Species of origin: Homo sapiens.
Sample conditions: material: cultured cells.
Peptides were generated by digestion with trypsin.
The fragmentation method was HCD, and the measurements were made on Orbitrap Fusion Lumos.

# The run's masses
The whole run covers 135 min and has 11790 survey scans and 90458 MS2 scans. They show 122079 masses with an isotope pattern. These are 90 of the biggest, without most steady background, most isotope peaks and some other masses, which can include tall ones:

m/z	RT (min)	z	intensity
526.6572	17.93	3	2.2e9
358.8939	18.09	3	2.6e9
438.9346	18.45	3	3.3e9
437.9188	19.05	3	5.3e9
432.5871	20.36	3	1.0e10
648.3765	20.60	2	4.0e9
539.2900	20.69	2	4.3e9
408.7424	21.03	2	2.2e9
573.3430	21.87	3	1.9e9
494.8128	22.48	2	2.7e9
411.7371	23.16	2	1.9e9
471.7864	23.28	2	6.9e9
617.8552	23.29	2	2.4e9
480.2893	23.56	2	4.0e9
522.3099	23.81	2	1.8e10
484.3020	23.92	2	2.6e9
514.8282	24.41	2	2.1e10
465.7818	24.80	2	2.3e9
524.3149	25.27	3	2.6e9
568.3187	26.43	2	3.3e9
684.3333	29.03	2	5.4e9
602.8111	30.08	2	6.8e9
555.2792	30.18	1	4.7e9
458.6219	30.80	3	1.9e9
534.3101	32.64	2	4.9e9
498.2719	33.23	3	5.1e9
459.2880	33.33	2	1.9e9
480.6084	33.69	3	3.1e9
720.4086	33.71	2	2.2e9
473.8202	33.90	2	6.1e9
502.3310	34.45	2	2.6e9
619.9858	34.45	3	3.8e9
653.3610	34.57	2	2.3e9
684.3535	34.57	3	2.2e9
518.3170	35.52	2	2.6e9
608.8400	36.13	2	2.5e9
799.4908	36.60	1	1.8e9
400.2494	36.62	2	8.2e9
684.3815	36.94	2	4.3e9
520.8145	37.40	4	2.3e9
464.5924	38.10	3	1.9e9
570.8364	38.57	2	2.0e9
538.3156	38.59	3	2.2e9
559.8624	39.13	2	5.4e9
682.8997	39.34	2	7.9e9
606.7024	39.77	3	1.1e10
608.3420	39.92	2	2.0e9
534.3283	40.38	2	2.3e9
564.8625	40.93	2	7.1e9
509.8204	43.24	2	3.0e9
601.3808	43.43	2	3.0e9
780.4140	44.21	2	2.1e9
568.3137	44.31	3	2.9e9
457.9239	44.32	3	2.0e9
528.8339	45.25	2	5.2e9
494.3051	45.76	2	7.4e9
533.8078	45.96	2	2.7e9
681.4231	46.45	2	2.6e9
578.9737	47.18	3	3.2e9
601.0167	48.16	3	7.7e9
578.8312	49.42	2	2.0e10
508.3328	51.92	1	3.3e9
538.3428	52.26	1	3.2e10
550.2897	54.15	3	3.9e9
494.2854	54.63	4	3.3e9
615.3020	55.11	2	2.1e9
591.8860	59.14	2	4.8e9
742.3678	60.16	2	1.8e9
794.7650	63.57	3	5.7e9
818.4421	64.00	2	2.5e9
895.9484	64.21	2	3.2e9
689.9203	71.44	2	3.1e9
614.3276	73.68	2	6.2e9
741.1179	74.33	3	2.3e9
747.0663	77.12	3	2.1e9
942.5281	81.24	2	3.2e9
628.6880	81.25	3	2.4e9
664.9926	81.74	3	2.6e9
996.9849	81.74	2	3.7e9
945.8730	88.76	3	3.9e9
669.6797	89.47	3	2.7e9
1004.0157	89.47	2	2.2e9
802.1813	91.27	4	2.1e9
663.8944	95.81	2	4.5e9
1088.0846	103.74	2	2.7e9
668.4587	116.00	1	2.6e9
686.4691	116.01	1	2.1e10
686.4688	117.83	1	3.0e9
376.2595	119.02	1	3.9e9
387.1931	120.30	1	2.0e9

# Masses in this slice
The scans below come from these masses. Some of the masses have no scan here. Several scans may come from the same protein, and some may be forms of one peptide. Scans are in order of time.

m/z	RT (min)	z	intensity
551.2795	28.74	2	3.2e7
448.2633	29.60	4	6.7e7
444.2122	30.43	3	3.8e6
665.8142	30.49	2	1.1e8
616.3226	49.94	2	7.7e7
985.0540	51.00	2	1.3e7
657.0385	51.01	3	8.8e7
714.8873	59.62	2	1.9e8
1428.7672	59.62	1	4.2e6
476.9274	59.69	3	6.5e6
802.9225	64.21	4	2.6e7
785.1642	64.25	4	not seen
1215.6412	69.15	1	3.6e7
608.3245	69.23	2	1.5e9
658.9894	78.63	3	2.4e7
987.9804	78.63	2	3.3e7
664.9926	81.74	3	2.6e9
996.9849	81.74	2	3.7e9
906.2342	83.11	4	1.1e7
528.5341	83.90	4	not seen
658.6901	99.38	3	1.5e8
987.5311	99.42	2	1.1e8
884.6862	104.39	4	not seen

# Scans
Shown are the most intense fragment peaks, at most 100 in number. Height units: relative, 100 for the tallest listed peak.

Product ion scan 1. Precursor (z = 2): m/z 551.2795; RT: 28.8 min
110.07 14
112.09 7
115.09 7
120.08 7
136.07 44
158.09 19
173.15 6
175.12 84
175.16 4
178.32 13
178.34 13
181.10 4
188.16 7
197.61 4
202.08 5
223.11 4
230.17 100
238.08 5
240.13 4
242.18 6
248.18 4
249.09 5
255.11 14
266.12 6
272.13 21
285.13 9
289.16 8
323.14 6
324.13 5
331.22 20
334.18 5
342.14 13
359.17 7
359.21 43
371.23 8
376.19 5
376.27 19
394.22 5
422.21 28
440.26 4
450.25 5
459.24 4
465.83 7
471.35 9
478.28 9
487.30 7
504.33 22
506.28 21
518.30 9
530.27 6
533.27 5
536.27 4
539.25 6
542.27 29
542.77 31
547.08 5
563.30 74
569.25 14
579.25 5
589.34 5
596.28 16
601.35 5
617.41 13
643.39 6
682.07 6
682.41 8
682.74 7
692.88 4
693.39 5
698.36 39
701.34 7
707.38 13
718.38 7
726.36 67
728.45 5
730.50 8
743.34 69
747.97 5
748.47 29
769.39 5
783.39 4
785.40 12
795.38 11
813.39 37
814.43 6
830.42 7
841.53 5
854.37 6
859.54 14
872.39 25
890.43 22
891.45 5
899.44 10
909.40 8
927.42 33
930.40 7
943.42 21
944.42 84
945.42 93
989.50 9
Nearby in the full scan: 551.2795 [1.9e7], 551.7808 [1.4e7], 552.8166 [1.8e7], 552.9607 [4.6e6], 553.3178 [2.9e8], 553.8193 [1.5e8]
Hits: {"[TMT6plex]-EFGYSNR": "confident"}
What each peak is: cleaved tag (230.17) | y1 (175.12) | b3 (563.30) | y6 (743.34) | b4 (726.36) | Imm-Y (136.07) | b1 (359.21) | a4 (698.36) | b5 (813.39) | p-NH3²⁺ (542.77) | p-H2O²⁺ (542.27) | b2 (506.28) | y2-NH3 (272.13) | a1 (331.22) | y1-NH3 (158.09) | y5 (596.28) | a5 (785.40) | b5-H2O (795.38) | a2 (478.28) | y2 (289.16) | y3-NH3 (359.17) | Imm-F (120.08) | Imm-R-NH3 (112.09) | y4 (539.25) | y3 (376.19) | y5-NH3 (579.25)

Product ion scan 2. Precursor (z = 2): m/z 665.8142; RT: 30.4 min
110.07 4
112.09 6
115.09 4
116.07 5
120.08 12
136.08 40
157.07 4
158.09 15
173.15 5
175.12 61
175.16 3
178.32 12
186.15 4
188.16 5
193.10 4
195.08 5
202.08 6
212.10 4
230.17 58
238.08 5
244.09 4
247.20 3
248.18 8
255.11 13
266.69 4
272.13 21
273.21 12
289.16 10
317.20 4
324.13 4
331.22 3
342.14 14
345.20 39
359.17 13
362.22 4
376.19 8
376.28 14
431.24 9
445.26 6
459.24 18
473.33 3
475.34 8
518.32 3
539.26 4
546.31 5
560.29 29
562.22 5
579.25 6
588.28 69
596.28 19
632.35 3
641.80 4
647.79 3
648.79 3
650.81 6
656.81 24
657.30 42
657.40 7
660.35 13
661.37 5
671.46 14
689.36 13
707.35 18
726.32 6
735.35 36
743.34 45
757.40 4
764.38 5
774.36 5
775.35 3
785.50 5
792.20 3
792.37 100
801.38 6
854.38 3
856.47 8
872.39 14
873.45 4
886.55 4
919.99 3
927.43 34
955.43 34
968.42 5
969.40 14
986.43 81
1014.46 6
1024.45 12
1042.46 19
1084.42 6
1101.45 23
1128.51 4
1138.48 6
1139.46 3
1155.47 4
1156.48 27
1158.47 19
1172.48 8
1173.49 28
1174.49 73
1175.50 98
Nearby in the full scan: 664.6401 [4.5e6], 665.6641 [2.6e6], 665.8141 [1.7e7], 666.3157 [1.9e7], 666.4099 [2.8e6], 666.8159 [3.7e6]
Compared with scan 1, this peptide measures about 229.07 Da heavier. The peaks in common include scan 1's y1, y2, y3, y4, y5 and y6. Shifted by that mass: that scan's b1 to 588.28 (b3 here), b2 to 735.35 (b4 here), b3 to 792.37 (b5 here), b4 to 955.43 (b6 here), b5 to 1042.46 (b7 here).
Hits: {"[TMT6plex]-DNEFGYSNR": "confident"}
What each peak is: b5 (792.37) | y8 (986.43) | b3 (588.28) | y1 (175.12) | cleaved tag (230.17) | y6 (743.34) | p-NH3²⁺ (657.30) | Imm-Y (136.08) | b1 (345.20) | b4 (735.35) | a6 (927.43) | b6 (955.43) | a3 (560.29) | p-H2O²⁺ (656.81) | y2-NH3 (272.13) | b7 (1042.46) | y5 (596.28) | b2 (459.24) | a4 (707.35) | y1-NH3 (158.09) | y7 (872.39) | y8-NH3 (969.40) | y3-NH3 (359.17) | Imm-F (120.08) | b7-H2O (1024.45) | y2 (289.16) | a2 (431.24) | y3 (376.19) | Imm-R-NH3 (112.09) | y6-NH3 (726.32) | internal SN (202.08) | y5-NH3 (579.25) | y8-H2O (968.42) | a5 (764.38) | b5-H2O (774.36) | y4 (539.26) | a1 (317.20) | internal NE (244.09) | b5-NH3 (775.35) | y7-H2O (854.38)

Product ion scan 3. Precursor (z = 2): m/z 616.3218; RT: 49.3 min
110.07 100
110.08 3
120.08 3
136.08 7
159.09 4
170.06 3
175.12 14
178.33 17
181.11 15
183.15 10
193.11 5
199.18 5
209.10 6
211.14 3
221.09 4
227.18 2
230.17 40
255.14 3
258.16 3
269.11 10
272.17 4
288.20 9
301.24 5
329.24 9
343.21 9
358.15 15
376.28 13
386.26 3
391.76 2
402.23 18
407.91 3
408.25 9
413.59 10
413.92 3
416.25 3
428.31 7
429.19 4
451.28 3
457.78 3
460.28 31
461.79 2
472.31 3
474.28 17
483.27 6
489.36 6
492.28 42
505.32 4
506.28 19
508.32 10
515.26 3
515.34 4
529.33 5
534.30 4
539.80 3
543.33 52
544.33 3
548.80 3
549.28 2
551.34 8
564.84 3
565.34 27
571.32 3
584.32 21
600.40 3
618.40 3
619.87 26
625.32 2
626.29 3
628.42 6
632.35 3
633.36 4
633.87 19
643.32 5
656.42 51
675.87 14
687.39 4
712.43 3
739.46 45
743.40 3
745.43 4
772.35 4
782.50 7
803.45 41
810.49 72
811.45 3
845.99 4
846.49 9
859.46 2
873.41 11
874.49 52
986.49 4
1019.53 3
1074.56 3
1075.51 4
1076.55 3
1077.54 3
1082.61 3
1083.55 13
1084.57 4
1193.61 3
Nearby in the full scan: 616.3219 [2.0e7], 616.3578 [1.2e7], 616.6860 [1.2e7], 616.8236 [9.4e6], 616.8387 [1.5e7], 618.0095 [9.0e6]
Hits: {"[TMT6plex]-VVDLM[Oxidation]AHMA": "confident"}
What each peak is: Imm-H (110.07) | b6-CH4SO (810.49) | b3 (543.33) | b6 (874.49) | b4 (656.42) | b5-CH4SO (739.46) | b5 (803.45) | cleaved tag (230.17) | p-CH4SO²⁺ (584.32) | b7²⁺ (506.28) | y3 (358.15) | b1 (329.24) | b2 (428.31) | a4 (628.42) | a1 (301.24) | y2 (221.09) | a3 (515.34) | y4 (429.19)

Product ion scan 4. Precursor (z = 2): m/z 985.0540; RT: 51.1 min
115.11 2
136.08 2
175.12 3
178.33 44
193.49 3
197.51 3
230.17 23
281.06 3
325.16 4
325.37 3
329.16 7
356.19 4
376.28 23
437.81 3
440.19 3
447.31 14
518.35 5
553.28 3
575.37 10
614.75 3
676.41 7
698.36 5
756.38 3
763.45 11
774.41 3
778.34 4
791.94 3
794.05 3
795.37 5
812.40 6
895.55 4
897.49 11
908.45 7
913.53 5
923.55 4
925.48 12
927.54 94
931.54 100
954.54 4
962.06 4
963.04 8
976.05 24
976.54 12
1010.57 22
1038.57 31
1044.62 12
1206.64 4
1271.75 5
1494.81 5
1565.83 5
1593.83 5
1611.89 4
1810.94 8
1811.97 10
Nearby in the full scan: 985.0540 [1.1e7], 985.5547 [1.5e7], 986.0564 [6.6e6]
Hits: {"DGRGALQNIIPASTGAAK[TMT6plex]": "confident"}
What each peak is: y8 (931.54) | y17²⁺ (927.54) | b10 (1038.57) | p-H2O²⁺ (976.05) | y1 (376.28) | cleaved tag (230.17) | a10 (1010.57) | y2 (447.31) | b9 (925.48) | y9 (1044.62) | p-NH3²⁺ (976.54) | a9 (897.49) | y6 (763.45) | y4 (575.37) | b9-NH3 (908.45) | y5 (676.41) | b3 (329.16) | b8 (812.40) | y11 (1271.75) | b8-NH3 (795.37) | a17 (1565.83) | b17 (1593.83) | y3 (518.35) | y8-H2O (913.53) | b7 (698.36) | internal LQN (356.19) | b5-NH3 (440.19) | b6-NH3 (553.28)

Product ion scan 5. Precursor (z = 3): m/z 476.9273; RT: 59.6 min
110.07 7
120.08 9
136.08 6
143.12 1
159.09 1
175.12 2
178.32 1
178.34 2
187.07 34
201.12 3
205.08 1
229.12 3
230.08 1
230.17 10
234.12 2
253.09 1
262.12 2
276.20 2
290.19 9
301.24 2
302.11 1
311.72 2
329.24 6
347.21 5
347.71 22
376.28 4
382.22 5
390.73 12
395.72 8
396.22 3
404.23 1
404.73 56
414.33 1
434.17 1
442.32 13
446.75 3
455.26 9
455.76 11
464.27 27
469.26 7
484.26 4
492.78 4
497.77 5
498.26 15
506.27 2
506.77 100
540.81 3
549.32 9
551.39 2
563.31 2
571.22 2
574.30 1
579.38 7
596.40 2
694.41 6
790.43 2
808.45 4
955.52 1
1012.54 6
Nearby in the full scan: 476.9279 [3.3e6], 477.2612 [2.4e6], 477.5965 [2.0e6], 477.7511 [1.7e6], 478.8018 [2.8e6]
Hits: {"[TMT6plex]-VIHDNFGIVEG": "confident"}
What each peak is: b7²⁺ (506.77) | b5²⁺ (404.73) | y2-H2O (187.07) | b4²⁺ (347.71) | b7-NH3²⁺ (498.26) | b2 (442.32) | cleaved tag (230.17) | Imm-F (120.08) | b3²⁺ (290.19) | b5-H2O²⁺ (395.72) | b3 (579.38) | b6-H2O²⁺ (469.26) | Imm-H (110.07) | b4 (694.41) | b7 (1012.54) | b1 (329.24) | b7-H2O²⁺ (497.77) | b5 (808.45) | b5-NH3²⁺ (396.22) | internal VE (229.12) | internal VE-CO (201.12) | b8²⁺ (563.31) | a3 (551.39) | internal NF (262.12) | b5-H2O (790.43) | internal NF-CO (234.12) | a1 (301.24) | b6 (955.52) | a2 (414.33) | y2 (205.08) | internal DN (230.08) | internal DNFG (434.17) | internal HD (253.09)

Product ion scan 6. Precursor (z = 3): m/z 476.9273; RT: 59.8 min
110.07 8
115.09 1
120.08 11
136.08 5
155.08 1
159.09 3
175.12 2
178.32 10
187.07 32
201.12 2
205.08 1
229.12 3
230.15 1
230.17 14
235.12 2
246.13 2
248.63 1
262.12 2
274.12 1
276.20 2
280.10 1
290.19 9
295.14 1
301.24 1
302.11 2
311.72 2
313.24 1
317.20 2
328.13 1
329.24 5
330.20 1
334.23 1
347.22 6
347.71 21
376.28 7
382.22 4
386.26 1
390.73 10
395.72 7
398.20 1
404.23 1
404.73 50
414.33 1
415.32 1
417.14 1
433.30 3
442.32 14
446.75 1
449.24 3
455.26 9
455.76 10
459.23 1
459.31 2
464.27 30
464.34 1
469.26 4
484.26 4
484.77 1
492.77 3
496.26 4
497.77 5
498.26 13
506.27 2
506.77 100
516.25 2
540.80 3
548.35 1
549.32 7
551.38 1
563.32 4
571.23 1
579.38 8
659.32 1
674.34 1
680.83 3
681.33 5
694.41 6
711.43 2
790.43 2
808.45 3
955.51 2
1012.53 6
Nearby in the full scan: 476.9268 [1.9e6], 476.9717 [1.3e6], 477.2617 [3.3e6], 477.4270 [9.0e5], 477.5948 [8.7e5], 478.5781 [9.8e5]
The same precursor as scan 5 and at about the same time. Shared peaks include scan 5's b4²⁺, b5, b5²⁺, b6, b7, b7²⁺, b8²⁺ and y2.
Hits: {"[TMT6plex]-VIHDNFGIVEG": "confident"}
What each peak is: b7²⁺ (506.77) | b5²⁺ (404.73) | y2-H2O (187.07) | b4²⁺ (347.71) | b2 (442.32) | cleaved tag (230.17) | b7-NH3²⁺ (498.26) | Imm-F (120.08) | b3²⁺ (290.19) | b3 (579.38) | Imm-H (110.07) | b5-H2O²⁺ (395.72) | b4 (694.41) | b7 (1012.53) | b7-H2O²⁺ (497.77) | b1 (329.24) | b6-H2O²⁺ (469.26) | b8²⁺ (563.32) | b5 (808.45) | internal VE (229.12) | internal VE-CO (201.12) | b5-H2O (790.43) | b6 (955.51) | internal NF (262.12) | a1 (301.24) | a3 (551.38) | a2 (414.33) | y2 (205.08)

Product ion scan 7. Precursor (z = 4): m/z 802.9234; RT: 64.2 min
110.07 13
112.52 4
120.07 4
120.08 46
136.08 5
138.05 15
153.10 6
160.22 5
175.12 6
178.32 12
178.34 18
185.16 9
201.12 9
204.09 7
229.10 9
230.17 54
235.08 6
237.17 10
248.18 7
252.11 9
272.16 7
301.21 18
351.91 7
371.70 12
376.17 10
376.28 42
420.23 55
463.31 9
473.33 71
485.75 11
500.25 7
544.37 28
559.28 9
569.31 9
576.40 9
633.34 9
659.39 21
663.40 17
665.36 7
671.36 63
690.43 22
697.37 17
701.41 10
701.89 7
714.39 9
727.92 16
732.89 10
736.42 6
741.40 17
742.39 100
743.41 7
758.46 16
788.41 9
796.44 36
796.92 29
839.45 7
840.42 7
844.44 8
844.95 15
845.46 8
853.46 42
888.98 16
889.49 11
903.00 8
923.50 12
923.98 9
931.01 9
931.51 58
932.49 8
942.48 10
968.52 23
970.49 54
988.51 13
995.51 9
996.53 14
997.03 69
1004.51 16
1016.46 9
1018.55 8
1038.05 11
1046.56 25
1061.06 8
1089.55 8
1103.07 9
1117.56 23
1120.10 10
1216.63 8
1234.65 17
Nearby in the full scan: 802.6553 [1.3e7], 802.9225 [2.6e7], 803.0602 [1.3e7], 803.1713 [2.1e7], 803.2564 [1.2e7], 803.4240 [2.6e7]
Hits: {"[TMT6plex]-APSADAPMFVMGVNHEK[TMT6plex]YDNSLK[TMT6plex]": "confident"}
What each peak is: b6 (742.39) | y13²⁺ (997.03) | b5 (671.36) | y12²⁺ (931.51) | cleaved tag (230.17) | b8 (970.49) | Imm-F (120.08) | y1 (376.28) | y10²⁺ (853.46) | y9²⁺ (796.44) | y14²⁺ (1046.56) | b9 (1117.56) | y6 (968.52) | y4 (690.43) | b1 (301.21) | y7²⁺ (663.40) | y8²⁺ (727.92) | y10-NH3²⁺ (844.95) | Imm-H (110.07) | y13-NH3²⁺ (988.51) | y14-NH3²⁺ (1038.05) | y15²⁺ (1120.10) | internal PMF (376.17) | internal PM (229.10) | y10³⁺ (569.31) | internal SL (201.12) | internal NH (252.11) | b10 (1216.63) | a9 (1089.55) | y11²⁺ (903.00) | b7 (839.45) | b19³⁺ (840.42) | Imm-Y (136.08)

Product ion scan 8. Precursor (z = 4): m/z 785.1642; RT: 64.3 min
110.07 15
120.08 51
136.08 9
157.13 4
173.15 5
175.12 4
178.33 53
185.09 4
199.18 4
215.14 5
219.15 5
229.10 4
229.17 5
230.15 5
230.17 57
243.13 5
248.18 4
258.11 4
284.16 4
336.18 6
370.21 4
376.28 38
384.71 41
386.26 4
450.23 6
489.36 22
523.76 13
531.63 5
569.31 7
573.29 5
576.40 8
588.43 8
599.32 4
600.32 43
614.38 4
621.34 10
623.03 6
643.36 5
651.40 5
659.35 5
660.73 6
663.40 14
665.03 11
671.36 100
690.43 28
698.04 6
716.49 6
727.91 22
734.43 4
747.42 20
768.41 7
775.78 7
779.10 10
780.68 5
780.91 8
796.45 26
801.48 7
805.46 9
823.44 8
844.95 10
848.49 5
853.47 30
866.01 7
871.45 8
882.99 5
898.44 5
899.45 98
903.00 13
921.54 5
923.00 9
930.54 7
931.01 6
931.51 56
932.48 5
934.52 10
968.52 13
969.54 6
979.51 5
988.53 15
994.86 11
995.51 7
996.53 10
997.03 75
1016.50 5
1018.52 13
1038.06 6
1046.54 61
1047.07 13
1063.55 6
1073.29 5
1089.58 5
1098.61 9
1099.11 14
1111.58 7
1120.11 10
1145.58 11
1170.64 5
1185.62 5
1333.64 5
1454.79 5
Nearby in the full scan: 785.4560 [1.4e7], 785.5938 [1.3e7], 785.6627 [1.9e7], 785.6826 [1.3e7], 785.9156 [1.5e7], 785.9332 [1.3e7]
Relative to scan 7, this peptide measures about 71.04 Da lighter. The peaks in common include that scan's y8²⁺, y9²⁺, y10²⁺, y10³⁺, y11²⁺, y12²⁺, y13²⁺ and y15²⁺. Moved by the same mass: scan 7's b5 to 600.32 (b4 here), b6 to 671.36 (b5 here), b7 to 768.41 (b6 here), b8 to 899.45 (b7 here), b10 to 1145.58 (b9 here).
Hits: {"[TMT6plex]-PSADAPMFVMGVNHEK[TMT6plex]YDNSLK[TMT6plex]": "confident"}
What each peak is: b5 (671.36) | b7 (899.45) | y13²⁺ (997.03) | cleaved tag (230.17) | y12²⁺ (931.51) | Imm-F (120.08) | b4 (600.32) | y1 (376.28) | y10²⁺ (853.47) | y4 (690.43) | y9²⁺ (796.45) | y2 (489.36) | y8²⁺ (727.91) | Imm-H (110.07) | y13-NH3²⁺ (988.53) | y7²⁺ (663.40) | y11²⁺ (903.00) | y6 (968.52) | b9 (1145.58) | y13³⁺ (665.03) | y10-NH3²⁺ (844.95) | y15²⁺ (1120.11) | y12³⁺ (621.34) | y12-NH3²⁺ (923.00) | y5 (805.46) | Imm-Y (136.08) | p-NH3⁴⁺ (780.91) | a7 (871.45) | y10³⁺ (569.31) | y15-NH3²⁺ (1111.58) | b6 (768.41) | y14³⁺ (698.04) | y14-NH3²⁺ (1038.06) | a5 (643.36) | b11 (1333.64) | y16²⁺ (1185.62) | a2 (386.26) | internal PM (229.10) | internal ADA (258.11)

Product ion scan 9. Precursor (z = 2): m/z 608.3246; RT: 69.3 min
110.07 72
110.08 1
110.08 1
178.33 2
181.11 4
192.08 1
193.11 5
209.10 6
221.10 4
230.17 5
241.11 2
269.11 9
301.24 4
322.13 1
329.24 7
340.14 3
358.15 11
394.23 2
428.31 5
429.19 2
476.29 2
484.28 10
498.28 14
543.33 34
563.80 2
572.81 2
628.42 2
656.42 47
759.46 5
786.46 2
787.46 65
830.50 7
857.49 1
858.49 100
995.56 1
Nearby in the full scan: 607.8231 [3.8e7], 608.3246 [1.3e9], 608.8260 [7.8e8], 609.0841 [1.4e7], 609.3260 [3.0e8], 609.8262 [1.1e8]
Compared with scan 3, the neutral mass is about 15.99 Da lighter. The peaks in common include scan 3's b1, b2, b3, b4, y2, y3 and y4. Shifted by that mass, divided by the ion's charge: scan 3's b5 to 787.46, b6 to 858.49, b7²⁺ to 498.28.
Hits: {"[TMT6plex]-VVDLMAHMA": "confident"}
What each peak is: b6 (858.49) | Imm-H (110.07) | b5 (787.46) | b4 (656.42) | b3 (543.33) | b7²⁺ (498.28) | y3 (358.15) | internal HM (269.11) | b1 (329.24) | a6 (830.50) | internal AH (209.10) | cleaved tag (230.17) | b2 (428.31) | a5 (759.46) | internal AH-CO (181.11) | a1 (301.24) | y2 (221.10) | y3-H2O (340.14) | a4 (628.42) | internal HM-CO (241.11) | b8²⁺ (563.80) | y4 (429.19) | b7 (995.56)

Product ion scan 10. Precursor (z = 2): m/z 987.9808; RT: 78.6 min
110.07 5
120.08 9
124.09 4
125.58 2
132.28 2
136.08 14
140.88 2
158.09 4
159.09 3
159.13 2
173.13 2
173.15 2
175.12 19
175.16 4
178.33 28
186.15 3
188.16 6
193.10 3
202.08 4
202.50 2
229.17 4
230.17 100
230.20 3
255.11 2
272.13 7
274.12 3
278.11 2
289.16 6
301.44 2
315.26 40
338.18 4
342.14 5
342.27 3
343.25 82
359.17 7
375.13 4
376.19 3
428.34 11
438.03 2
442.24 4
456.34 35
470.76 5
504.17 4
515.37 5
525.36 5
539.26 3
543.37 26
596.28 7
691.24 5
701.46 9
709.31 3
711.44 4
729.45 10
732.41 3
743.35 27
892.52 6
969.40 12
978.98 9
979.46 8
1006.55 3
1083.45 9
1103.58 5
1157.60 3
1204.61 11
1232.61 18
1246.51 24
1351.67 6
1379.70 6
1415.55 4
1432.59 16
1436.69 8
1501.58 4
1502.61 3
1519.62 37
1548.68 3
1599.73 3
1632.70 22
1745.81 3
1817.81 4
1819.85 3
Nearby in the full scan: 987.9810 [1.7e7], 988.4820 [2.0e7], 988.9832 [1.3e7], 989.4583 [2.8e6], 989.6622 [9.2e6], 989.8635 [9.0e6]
Against scan 2, the neutral mass is about 644.33 Da heavier. Recurring here: scan 2's y1, y2, y3, y4, y5 and y6. Shifted by that mass: scan 2's b2 to 1103.58 (b7 here), b3 to 1232.61 (b8 here), b4 to 1379.70 (b9 here), b5 to 1436.69 (b10 here).
Hits: {"[TMT6plex]-LISWYD[Dehydrated]NEFGYSNR": "probable"}
What each peak is: cleaved tag (230.17) | b1 (343.25) | a1 (315.26) | y12 (1519.62) | b2 (456.34) | y6 (743.35) | b3 (543.37) | y10 (1246.51) | y13 (1632.70) | y1 (175.12) | b8 (1232.61) | y11 (1432.59) | Imm-Y (136.08) | y8-NH3 (969.40) | a8 (1204.61) | a2 (428.34) | b4 (729.45) | a4 (701.46) | p-H2O²⁺ (978.98) | y9 (1083.45) | Imm-F (120.08) | b10 (1436.69) | p-NH3²⁺ (979.46) | y5 (596.28) | y2-NH3 (272.13) | y3-NH3 (359.17) | y2 (289.16) | b9 (1379.70) | b5 (892.52) | b3-H2O (525.36) | a3 (515.37) | b7 (1103.58) | internal YD[Dehydrated]N (375.13) | internal YD[Dehydrated]NE (504.17) | b4-H2O (711.44) | internal SN (202.08) | y11-NH3 (1415.55) | y1-NH3 (158.09) | y3 (376.19) | y12-NH3 (1502.61) | Imm-W (159.09) | y4 (539.26) | internal SW (274.12)

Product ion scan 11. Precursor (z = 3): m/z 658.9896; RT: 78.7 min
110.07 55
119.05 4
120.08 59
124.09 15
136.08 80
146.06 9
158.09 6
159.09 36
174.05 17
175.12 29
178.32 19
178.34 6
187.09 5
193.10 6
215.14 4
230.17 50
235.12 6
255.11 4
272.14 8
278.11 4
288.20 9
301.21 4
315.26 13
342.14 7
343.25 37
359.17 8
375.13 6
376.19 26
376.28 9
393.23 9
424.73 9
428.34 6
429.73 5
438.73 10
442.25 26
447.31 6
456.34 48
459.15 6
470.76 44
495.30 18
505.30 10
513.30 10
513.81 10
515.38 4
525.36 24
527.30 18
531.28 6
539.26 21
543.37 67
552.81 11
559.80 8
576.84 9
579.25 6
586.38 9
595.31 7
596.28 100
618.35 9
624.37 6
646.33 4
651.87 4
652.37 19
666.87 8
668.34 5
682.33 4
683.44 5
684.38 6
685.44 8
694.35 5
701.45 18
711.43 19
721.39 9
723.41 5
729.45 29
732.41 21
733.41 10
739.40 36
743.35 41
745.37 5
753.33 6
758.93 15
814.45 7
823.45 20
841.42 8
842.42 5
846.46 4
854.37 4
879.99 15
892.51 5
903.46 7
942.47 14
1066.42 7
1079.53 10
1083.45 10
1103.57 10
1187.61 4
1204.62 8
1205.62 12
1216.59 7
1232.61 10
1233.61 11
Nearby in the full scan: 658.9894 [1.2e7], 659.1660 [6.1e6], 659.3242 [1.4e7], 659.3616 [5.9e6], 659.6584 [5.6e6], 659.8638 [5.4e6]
Same neutral mass as scan 10, at another charge and at about the same time. Recurring here: scan 10's b7, b8, y1, y3, y4, y5, y6 and y9.
Hits: {"[TMT6plex]-LISWYD[Dehydrated]NEFGYSNR": "probable", "[TMT6plex]-LISWYDNE[Dehydrated]FGYSNR": "unlikely"}
The site of the modification is ambiguous.
What each peak is under the best match: y5 (596.28) | Imm-Y (136.08) | b3 (543.37) | Imm-F (120.08) | cleaved tag (230.17) | b2 (456.34) | y6 (743.35) | b1 (343.25) | Imm-W (159.09) | b4 (729.45) | y1 (175.12) | y3 (376.19) | b3-H2O (525.36) | y4 (539.26) | a4 (701.45) | a1 (315.26) | a8+i (1205.62) | b8+i (1233.61) | y9 (1083.45) | b8 (1232.61) | b7 (1103.57) | y2-NH3 (272.14) | y3-NH3 (359.17) | a8 (1204.62) | y9-NH3 (1066.42) | y5-NH3 (579.25) | internal YD[Dehydrated]N (375.13) | y1-NH3 (158.09) | a2 (428.34) | b5 (892.51) | y7-H2O (854.37) | a3 (515.38)

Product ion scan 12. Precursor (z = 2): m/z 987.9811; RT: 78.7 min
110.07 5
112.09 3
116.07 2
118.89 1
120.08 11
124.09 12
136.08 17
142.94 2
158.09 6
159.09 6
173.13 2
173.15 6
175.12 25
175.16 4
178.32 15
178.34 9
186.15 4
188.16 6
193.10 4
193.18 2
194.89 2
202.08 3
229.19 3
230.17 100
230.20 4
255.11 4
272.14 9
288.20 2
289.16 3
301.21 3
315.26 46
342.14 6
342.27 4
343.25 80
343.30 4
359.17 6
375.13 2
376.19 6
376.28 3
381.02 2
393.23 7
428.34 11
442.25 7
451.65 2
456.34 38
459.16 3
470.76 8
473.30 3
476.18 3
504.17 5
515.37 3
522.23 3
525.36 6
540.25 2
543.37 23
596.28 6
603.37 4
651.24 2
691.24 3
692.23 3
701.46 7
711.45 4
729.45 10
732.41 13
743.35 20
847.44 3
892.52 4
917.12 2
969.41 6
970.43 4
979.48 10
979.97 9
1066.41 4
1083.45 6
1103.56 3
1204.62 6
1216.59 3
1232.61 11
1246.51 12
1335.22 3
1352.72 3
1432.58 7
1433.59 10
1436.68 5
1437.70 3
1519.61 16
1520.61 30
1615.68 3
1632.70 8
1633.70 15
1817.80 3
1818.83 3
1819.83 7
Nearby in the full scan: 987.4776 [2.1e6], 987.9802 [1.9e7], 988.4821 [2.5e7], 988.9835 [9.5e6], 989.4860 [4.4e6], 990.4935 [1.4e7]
Same precursor as scan 10 and at about the same time. Recurring here: that scan's y3, y5, y6, y9, y10, y11, y12 and y13.
Hits: {"[TMT6plex]-LISWYD[Dehydrated]NEFGYSNR": "probable"}
What each peak is: cleaved tag (230.17) | b1 (343.25) | a1 (315.26) | b2 (456.34) | y1 (175.12) | b3 (543.37) | y6 (743.35) | Imm-Y (136.08) | y12 (1519.61) | y13+i (1633.70) | y10 (1246.51) | a2 (428.34) | Imm-F (120.08) | b8 (1232.61) | y11+i (1433.59) | p-NH3²⁺ (979.48) | b4 (729.45) | y2-NH3 (272.14) | y13 (1632.70) | y11 (1432.58) | a4 (701.46) | y3-NH3 (359.17) | y8-NH3 (969.41) | y9 (1083.45) | y3 (376.19) | b3-H2O (525.36) | y5 (596.28) | a8 (1204.62) | Imm-W (159.09) | y1-NH3 (158.09) | b10 (1436.68) | internal YD[Dehydrated]NE (504.17) | b4-H2O (711.45) | b5 (892.52) | y9-NH3 (1066.41) | Imm-R-NH3 (112.09) | y2 (289.16) | b7 (1103.56) | y4-NH3 (522.23) | a3 (515.37) | internal SN (202.08) | y13-NH3 (1615.68) | internal YD[Dehydrated]N (375.13)

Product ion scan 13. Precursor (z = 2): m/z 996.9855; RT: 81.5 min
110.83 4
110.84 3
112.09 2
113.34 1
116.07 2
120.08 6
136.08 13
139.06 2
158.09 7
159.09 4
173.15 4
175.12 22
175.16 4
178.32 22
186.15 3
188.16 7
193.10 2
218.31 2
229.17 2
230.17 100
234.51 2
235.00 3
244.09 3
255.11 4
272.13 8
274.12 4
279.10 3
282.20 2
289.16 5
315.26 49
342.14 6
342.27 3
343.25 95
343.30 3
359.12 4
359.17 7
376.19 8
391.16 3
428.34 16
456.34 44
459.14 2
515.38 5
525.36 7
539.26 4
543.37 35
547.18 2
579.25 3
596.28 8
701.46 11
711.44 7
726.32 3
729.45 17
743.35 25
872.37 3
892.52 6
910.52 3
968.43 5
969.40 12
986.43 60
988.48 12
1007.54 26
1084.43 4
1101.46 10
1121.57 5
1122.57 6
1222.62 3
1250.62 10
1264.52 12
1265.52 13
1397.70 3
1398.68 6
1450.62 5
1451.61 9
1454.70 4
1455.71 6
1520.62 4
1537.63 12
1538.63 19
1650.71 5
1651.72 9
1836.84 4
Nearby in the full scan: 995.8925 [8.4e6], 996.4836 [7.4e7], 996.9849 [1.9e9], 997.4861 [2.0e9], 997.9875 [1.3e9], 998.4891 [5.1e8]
Relative to scan 12, this peptide measures about 18.01 Da heavier. Shared peaks include scan 12's b3, b4, b5, y1, y2, y3, y5 and y6. Moved by the same mass: that scan's b7 to 1121.57, b8 to 1250.62, b10 to 1454.70, y9 to 1101.46, y10 to 1264.52.
Hits: {"[TMT6plex]-LISWYDNEFGYSNR": "confident"}
What each peak is: cleaved tag (230.17) | b1 (343.25) | y8 (986.43) | a1 (315.26) | b2 (456.34) | b3 (543.37) | b6 (1007.54) | y6 (743.35) | y1 (175.12) | y12+i (1538.63) | b4 (729.45) | a2 (428.34) | Imm-Y (136.08) | y10+i (1265.52) | p-NH3²⁺ (988.48) | y12 (1537.63) | y10 (1264.52) | y8-NH3 (969.40) | a4 (701.46) | y9 (1101.46) | b8 (1250.62) | y13+i (1651.72) | y5 (596.28) | y3 (376.19) | y2-NH3 (272.13) | y3-NH3 (359.17) | y1-NH3 (158.09) | b3-H2O (525.36) | b4-H2O (711.44) | b10+i (1455.71) | b7+i (1122.57) | Imm-F (120.08) | b5 (892.52) | y13 (1650.71) | b7 (1121.57) | y11 (1450.62) | y2 (289.16) | y8-H2O (968.43) | a3 (515.38) | y4 (539.26) | Imm-W (159.09) | y12-NH3 (1520.62) | b10 (1454.70) | internal DNE (359.12) | y9-NH3 (1084.43) | internal SW (274.12) | y5-NH3 (579.25) | b9 (1397.70) | y6-NH3 (726.32) | internal NEF (391.16) | internal NE (244.09) | internal YD (279.10) | Imm-R-NH3 (112.09)

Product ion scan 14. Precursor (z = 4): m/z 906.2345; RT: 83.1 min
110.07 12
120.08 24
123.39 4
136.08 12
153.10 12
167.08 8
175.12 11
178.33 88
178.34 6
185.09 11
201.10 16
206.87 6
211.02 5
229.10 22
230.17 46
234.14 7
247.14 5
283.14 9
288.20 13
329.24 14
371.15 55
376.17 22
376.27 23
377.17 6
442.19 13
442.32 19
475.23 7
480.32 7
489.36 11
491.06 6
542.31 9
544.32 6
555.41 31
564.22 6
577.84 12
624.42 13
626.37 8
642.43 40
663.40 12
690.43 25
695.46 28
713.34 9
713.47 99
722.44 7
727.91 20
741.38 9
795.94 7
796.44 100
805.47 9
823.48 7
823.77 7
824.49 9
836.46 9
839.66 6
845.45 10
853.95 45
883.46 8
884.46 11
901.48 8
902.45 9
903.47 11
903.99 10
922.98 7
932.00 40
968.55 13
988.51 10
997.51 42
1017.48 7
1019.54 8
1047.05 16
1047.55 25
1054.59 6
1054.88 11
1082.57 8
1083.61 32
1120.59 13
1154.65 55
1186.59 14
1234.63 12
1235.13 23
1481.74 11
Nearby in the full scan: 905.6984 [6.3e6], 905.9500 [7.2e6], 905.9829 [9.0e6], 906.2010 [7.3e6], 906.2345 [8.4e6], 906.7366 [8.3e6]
Against scan 7, the neutral mass is about 413.24 Da heavier. Recurring here: that scan's y1, y4, y7²⁺, y8²⁺ and y9²⁺.
Hits: {"[TMT6plex]-VIISAPSADAPMFVMGVN[Deamidated]HEK[TMT6plex]YDNSLK[TMT6plex]": "confident"}
What each peak is: y9²⁺ (796.44) | b5 (713.47) | internal PSAD (371.15) | b10 (1154.65) | cleaved tag (230.17) | y10²⁺ (853.95) | y13²⁺ (997.51) | y12²⁺ (932.00) | b4 (642.43) | b9 (1083.61) | b3 (555.41) | b5-H2O (695.46) | y4 (690.43) | y14²⁺+i (1047.55) | Imm-F (120.08) | y1 (376.27) | y17²⁺+i (1235.13) | internal PMF (376.17) | internal PM (229.10) | y8²⁺ (727.91) | b2 (442.32) | internal PM-CO (201.10) | y14²⁺ (1047.05) | b1 (329.24) | y15²⁺ (1120.59) | internal PSADA (442.19) | b4-H2O (624.42) | Imm-H (110.07) | y7²⁺ (663.40) | Imm-Y (136.08) | y17²⁺ (1234.63) | y2 (489.36) | internal PS (185.09) | y23-H2O²⁺ (1481.74) | y13-H2O²⁺ (988.51) | y10-NH3²⁺ (845.45) | y5 (805.47) | internal PS-H2O (167.08) | y12-H2O²⁺ (922.98) | internal FV (247.14)

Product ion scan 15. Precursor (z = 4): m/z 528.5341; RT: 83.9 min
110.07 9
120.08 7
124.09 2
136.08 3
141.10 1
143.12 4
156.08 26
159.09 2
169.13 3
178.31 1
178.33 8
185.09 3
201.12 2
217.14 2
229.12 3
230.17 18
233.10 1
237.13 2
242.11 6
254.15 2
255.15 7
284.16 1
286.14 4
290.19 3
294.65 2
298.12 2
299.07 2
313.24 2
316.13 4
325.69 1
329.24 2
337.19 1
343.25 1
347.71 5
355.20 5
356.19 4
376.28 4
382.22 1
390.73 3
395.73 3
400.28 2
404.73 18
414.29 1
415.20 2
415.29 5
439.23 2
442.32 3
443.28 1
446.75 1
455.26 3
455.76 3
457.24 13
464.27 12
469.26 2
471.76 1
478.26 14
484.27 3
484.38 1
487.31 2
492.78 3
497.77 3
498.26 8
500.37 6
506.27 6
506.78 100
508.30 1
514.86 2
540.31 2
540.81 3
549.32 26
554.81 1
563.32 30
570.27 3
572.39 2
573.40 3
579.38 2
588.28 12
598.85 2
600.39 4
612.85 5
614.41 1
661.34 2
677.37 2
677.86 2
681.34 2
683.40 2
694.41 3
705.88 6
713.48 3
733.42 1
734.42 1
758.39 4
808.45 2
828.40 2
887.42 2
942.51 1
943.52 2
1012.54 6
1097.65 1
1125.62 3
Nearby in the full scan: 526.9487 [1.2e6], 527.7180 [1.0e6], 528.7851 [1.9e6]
Compared with scan 5, the neutral mass is about 682.35 Da heavier. The peaks in common include scan 5's b3²⁺, b4, b4²⁺, b5, b5²⁺, b7, b7²⁺ and b8²⁺.
Hits: {"[TMT6plex]-VIHDNFGIVEGLMTTVH": "confident"}
What each peak is: b7²⁺ (506.78) | b8²⁺ (563.32) | y1 (156.08) | b5²⁺ (404.73) | cleaved tag (230.17) | b6²⁺ (478.26) | y4 (457.24) | y5 (588.28) | Imm-H (110.07) | b7-NH3²⁺ (498.26) | Imm-F (120.08) | y2 (255.15) | b11²⁺ (705.88) | b7 (1012.54) | b9²⁺ (612.85) | b4²⁺ (347.71) | y7 (758.39) | y3 (356.19) | internal VEG (286.14) | b7-H2O²⁺ (497.77) | b8 (1125.62) | b3²⁺ (290.19) | y5-H2O (570.27) | b4 (694.41) | b2 (442.32) | internal VE (229.12) | b5-H2O²⁺ (395.73) | b5 (808.45) | internal TV (201.12) | b6-H2O²⁺ (469.26) | b3 (579.38) | b10²⁺ (677.37) | b1 (329.24) | y4-H2O (439.23) | y5²⁺ (294.65) | y2-H2O (237.13) | b8-NH3²⁺ (554.81) | internal MT (233.10)

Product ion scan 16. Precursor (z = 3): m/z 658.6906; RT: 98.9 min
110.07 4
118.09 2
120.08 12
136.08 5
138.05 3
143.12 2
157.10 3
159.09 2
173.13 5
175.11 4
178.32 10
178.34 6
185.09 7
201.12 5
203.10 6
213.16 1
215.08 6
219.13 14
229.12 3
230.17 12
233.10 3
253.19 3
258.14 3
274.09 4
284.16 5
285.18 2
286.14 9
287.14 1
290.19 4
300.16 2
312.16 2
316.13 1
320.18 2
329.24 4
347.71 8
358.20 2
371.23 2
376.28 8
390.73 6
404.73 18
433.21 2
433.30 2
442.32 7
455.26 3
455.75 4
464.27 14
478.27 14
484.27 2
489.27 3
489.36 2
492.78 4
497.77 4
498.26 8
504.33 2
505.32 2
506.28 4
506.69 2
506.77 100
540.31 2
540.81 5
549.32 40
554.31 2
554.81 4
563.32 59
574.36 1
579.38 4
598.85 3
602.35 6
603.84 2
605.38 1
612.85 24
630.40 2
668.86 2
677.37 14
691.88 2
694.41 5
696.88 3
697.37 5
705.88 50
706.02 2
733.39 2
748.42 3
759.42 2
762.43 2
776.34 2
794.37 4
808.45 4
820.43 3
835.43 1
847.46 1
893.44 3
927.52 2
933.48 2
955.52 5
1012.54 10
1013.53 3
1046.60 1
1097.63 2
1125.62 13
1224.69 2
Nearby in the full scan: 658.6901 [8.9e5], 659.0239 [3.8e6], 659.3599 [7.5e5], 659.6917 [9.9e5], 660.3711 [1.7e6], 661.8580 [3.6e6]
Compared with scan 15, this peptide measures about 137.06 Da lighter. The peaks in common include scan 15's b6²⁺, b7, b7²⁺, b8, b8²⁺, b9²⁺, b10²⁺ and b11²⁺. Shifted by that mass: scan 15's y2 to 118.09 (y1 here), y3 to 219.13 (y2 here), y4 to 320.18 (y3 here).
Hits: {"[TMT6plex]-VIHDNFGIVEGLMTTV": "confident"}
What each peak is: b7²⁺ (506.77) | b8²⁺ (563.32) | b11²⁺ (705.88) | b9²⁺ (612.85) | b5²⁺ (404.73) | y2 (219.13) | b10²⁺ (677.37) | b6²⁺ (478.27) | b8 (1125.62) | Imm-F (120.08) | cleaved tag (230.17) | b7 (1012.54) | internal VEG (286.14) | b4²⁺ (347.71) | b7-NH3²⁺ (498.26) | internal TT-H2O (185.09) | b2 (442.32) | internal TT (203.10) | internal MT-H2O (215.08) | b4 (694.41) | y2-H2O (201.12) | b6 (955.52) | b11-NH3²⁺ (697.37) | b5 (808.45) | b1 (329.24) | b8-NH3²⁺ (554.81) | b7-H2O²⁺ (497.77) | internal TT-CO (175.11) | b3²⁺ (290.19) | Imm-H (110.07) | b3 (579.38) | internal VE (229.12) | b11-H2O²⁺ (696.88) | internal MT (233.10) | y1 (118.09) | b9 (1224.69) | b9-H2O²⁺ (603.84) | b12²⁺ (762.43) | a8 (1097.63) | a6 (927.52) | y3 (320.18) | b8-H2O²⁺ (554.31) | y4-H2O (433.21) | b10-NH3²⁺ (668.86) | internal EGL (300.16) | internal IV (213.16)

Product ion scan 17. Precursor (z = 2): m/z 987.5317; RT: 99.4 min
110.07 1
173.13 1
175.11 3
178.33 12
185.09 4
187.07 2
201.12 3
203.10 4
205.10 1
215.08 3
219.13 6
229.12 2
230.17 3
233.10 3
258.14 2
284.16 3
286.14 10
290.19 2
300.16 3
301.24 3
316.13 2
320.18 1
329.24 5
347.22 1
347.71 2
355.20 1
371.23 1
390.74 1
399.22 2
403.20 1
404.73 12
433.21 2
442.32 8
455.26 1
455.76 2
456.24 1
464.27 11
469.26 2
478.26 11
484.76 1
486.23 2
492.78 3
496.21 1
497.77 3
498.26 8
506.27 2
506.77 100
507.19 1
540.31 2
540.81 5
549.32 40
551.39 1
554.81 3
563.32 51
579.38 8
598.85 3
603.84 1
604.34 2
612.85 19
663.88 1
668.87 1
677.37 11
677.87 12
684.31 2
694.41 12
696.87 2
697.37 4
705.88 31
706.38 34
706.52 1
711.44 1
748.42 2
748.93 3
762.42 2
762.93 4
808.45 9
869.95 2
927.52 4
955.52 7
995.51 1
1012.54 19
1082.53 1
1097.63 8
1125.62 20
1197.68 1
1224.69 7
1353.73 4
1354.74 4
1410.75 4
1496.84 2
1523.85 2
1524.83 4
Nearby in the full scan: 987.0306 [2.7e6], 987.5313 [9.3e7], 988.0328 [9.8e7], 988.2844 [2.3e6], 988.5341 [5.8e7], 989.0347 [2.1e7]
Same neutral mass as scan 16, in a different charge state and at about the same time. The peaks in common include that scan's b8²⁺, b9, b9²⁺, b10²⁺, b11²⁺, b12²⁺, y2 and y3.
Hits: {"[TMT6plex]-VIHDNFGIVEGLMTTV": "confident"}
What each peak is: b8²⁺ (563.32) | b11²⁺+i (706.38) | b11²⁺ (705.88) | b8 (1125.62) | b9²⁺ (612.85) | b7 (1012.54) | b4 (694.41) | b10²⁺+i (677.87) | b10²⁺ (677.37) | internal VEG (286.14) | b5 (808.45) | b2 (442.32) | b3 (579.38) | a8 (1097.63) | b9 (1224.69) | b6 (955.52) | y2 (219.13) | b1 (329.24) | b11 (1410.75) | internal TT (203.10) | b11-NH3²⁺ (697.37) | b10+i (1354.74) | a6 (927.52) | b10 (1353.73) | internal TT-H2O (185.09) | internal TT-CO (175.11) | cleaved tag (230.17) | internal EGL (300.16) | b8-NH3²⁺ (554.81) | internal MT (233.10) | y2-H2O (201.12) | internal MT-H2O (215.08) | a1 (301.24) | b9-NH3²⁺ (604.34) | internal VE (229.12) | b12 (1523.85) | b14-NH3²⁺ (869.95) | internal GIVE (399.22) | b11-H2O²⁺ (696.87) | b12²⁺ (762.42) | y4-H2O (433.21) | internal EG (187.07) | y3 (320.18) | a3 (551.39) | internal MT-CO (205.10) | b9-H2O²⁺ (603.84) | Imm-H (110.07) | b7-NH3 (995.51) | internal GLMT (403.20)

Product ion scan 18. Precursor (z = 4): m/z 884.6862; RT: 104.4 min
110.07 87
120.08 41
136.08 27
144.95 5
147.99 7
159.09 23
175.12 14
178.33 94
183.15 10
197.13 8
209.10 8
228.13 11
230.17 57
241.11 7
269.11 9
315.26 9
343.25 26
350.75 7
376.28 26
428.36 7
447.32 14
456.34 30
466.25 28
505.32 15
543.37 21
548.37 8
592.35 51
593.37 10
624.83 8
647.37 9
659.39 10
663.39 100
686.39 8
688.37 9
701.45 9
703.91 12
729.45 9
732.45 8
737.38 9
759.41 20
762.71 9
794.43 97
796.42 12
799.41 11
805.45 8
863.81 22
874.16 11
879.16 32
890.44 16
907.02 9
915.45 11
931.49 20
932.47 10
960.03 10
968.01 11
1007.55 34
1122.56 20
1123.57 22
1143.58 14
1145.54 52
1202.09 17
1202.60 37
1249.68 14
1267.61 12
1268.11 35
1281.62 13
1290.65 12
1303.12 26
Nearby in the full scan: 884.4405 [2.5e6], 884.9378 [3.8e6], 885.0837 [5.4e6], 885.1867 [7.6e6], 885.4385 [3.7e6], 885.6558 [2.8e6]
Hits: {"[TMT6plex]-LISWYDN[Deamidated]EFGYSNRVVDLMAHMASK[TMT6plex]E as its M+1 isotope": "likely", "[TMT6plex]-LISWYDNEFGYSN[Deamidated]RVVDLMAHMASK[TMT6plex]E as its M+1 isotope": "unlikely"}
What each peak is under the best match: y4 (663.39) | y5 (794.43) | Imm-H (110.07) | cleaved tag (230.17) | y3 (592.35) | Imm-F (120.08) | b6 (1007.55) | b2 (456.34) | y6²⁺ (466.25) | Imm-Y (136.08) | b1 (343.25) | Imm-W (159.09) | b7+i (1123.57) | b3 (543.37) | y6 (931.49) | b7 (1122.56) | y2 (505.32) | b4 (729.45) | internal HM (269.11) | a4 (701.45) | a1 (315.26) | internal AH (209.10) | internal HM-CO (241.11)

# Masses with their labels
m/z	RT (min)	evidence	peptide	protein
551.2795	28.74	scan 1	[TMT6plex]-EFGYSNR	GAPDH
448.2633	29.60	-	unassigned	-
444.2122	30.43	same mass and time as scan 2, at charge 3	[TMT6plex]-DNEFGYSNR	GAPDH
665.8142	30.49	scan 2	[TMT6plex]-DNEFGYSNR	GAPDH
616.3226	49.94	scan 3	[TMT6plex]-VVDLM[Oxidation]AHMA	GAPDH
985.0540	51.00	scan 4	DGRGALQNIIPASTGAAK[TMT6plex]	GAPDH
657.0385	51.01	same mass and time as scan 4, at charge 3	DGRGALQNIIPASTGAAK[TMT6plex]	GAPDH
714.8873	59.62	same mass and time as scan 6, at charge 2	[TMT6plex]-VIHDNFGIVEG	GAPDH
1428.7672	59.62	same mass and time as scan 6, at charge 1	[TMT6plex]-VIHDNFGIVEG	GAPDH
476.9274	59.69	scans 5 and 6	[TMT6plex]-VIHDNFGIVEG	GAPDH
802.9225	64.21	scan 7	[TMT6plex]-APSADAPMFVMGVNHEK[TMT6plex]YDNSLK[TMT6plex]	GAPDH
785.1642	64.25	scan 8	[TMT6plex]-PSADAPMFVMGVNHEK[TMT6plex]YDNSLK[TMT6plex]	GAPDH
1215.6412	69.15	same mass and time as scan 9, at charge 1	[TMT6plex]-VVDLMAHMA	GAPDH
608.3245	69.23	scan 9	[TMT6plex]-VVDLMAHMA	GAPDH
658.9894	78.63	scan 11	[TMT6plex]-LISWYD[Dehydrated]NEFGYSNR (site uncertain)	GAPDH
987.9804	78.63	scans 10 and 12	[TMT6plex]-LISWYD[Dehydrated]NEFGYSNR	GAPDH
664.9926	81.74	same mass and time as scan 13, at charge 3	[TMT6plex]-LISWYDNEFGYSNR	GAPDH
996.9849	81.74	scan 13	[TMT6plex]-LISWYDNEFGYSNR	GAPDH
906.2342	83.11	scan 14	[TMT6plex]-VIISAPSADAPMFVMGVN[Deamidated]HEK[TMT6plex]YDNSLK[TMT6plex]	GAPDH
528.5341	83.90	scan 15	[TMT6plex]-VIHDNFGIVEGLMTTVH	GAPDH
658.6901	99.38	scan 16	[TMT6plex]-VIHDNFGIVEGLMTTV	GAPDH
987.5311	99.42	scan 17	[TMT6plex]-VIHDNFGIVEGLMTTV	GAPDH
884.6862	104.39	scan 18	[TMT6plex]-LISWYDN[Deamidated]EFGYSNRVVDLMAHMASK[TMT6plex]E as its M+1 isotope (uncertain)	GAPDH

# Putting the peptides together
- Scans 1, 2, 3, 4, 5, 6, 7, 8, 9, 10, 11, 12, 13, 14, 15, 16, 17 and 18: 12 peptides of Glyceraldehyde-3-phosphate dehydrogenase (GAPDH, P04406). These scans cover residues 119-145, 163-179, 198-215 and 310-335 of its 335 residues.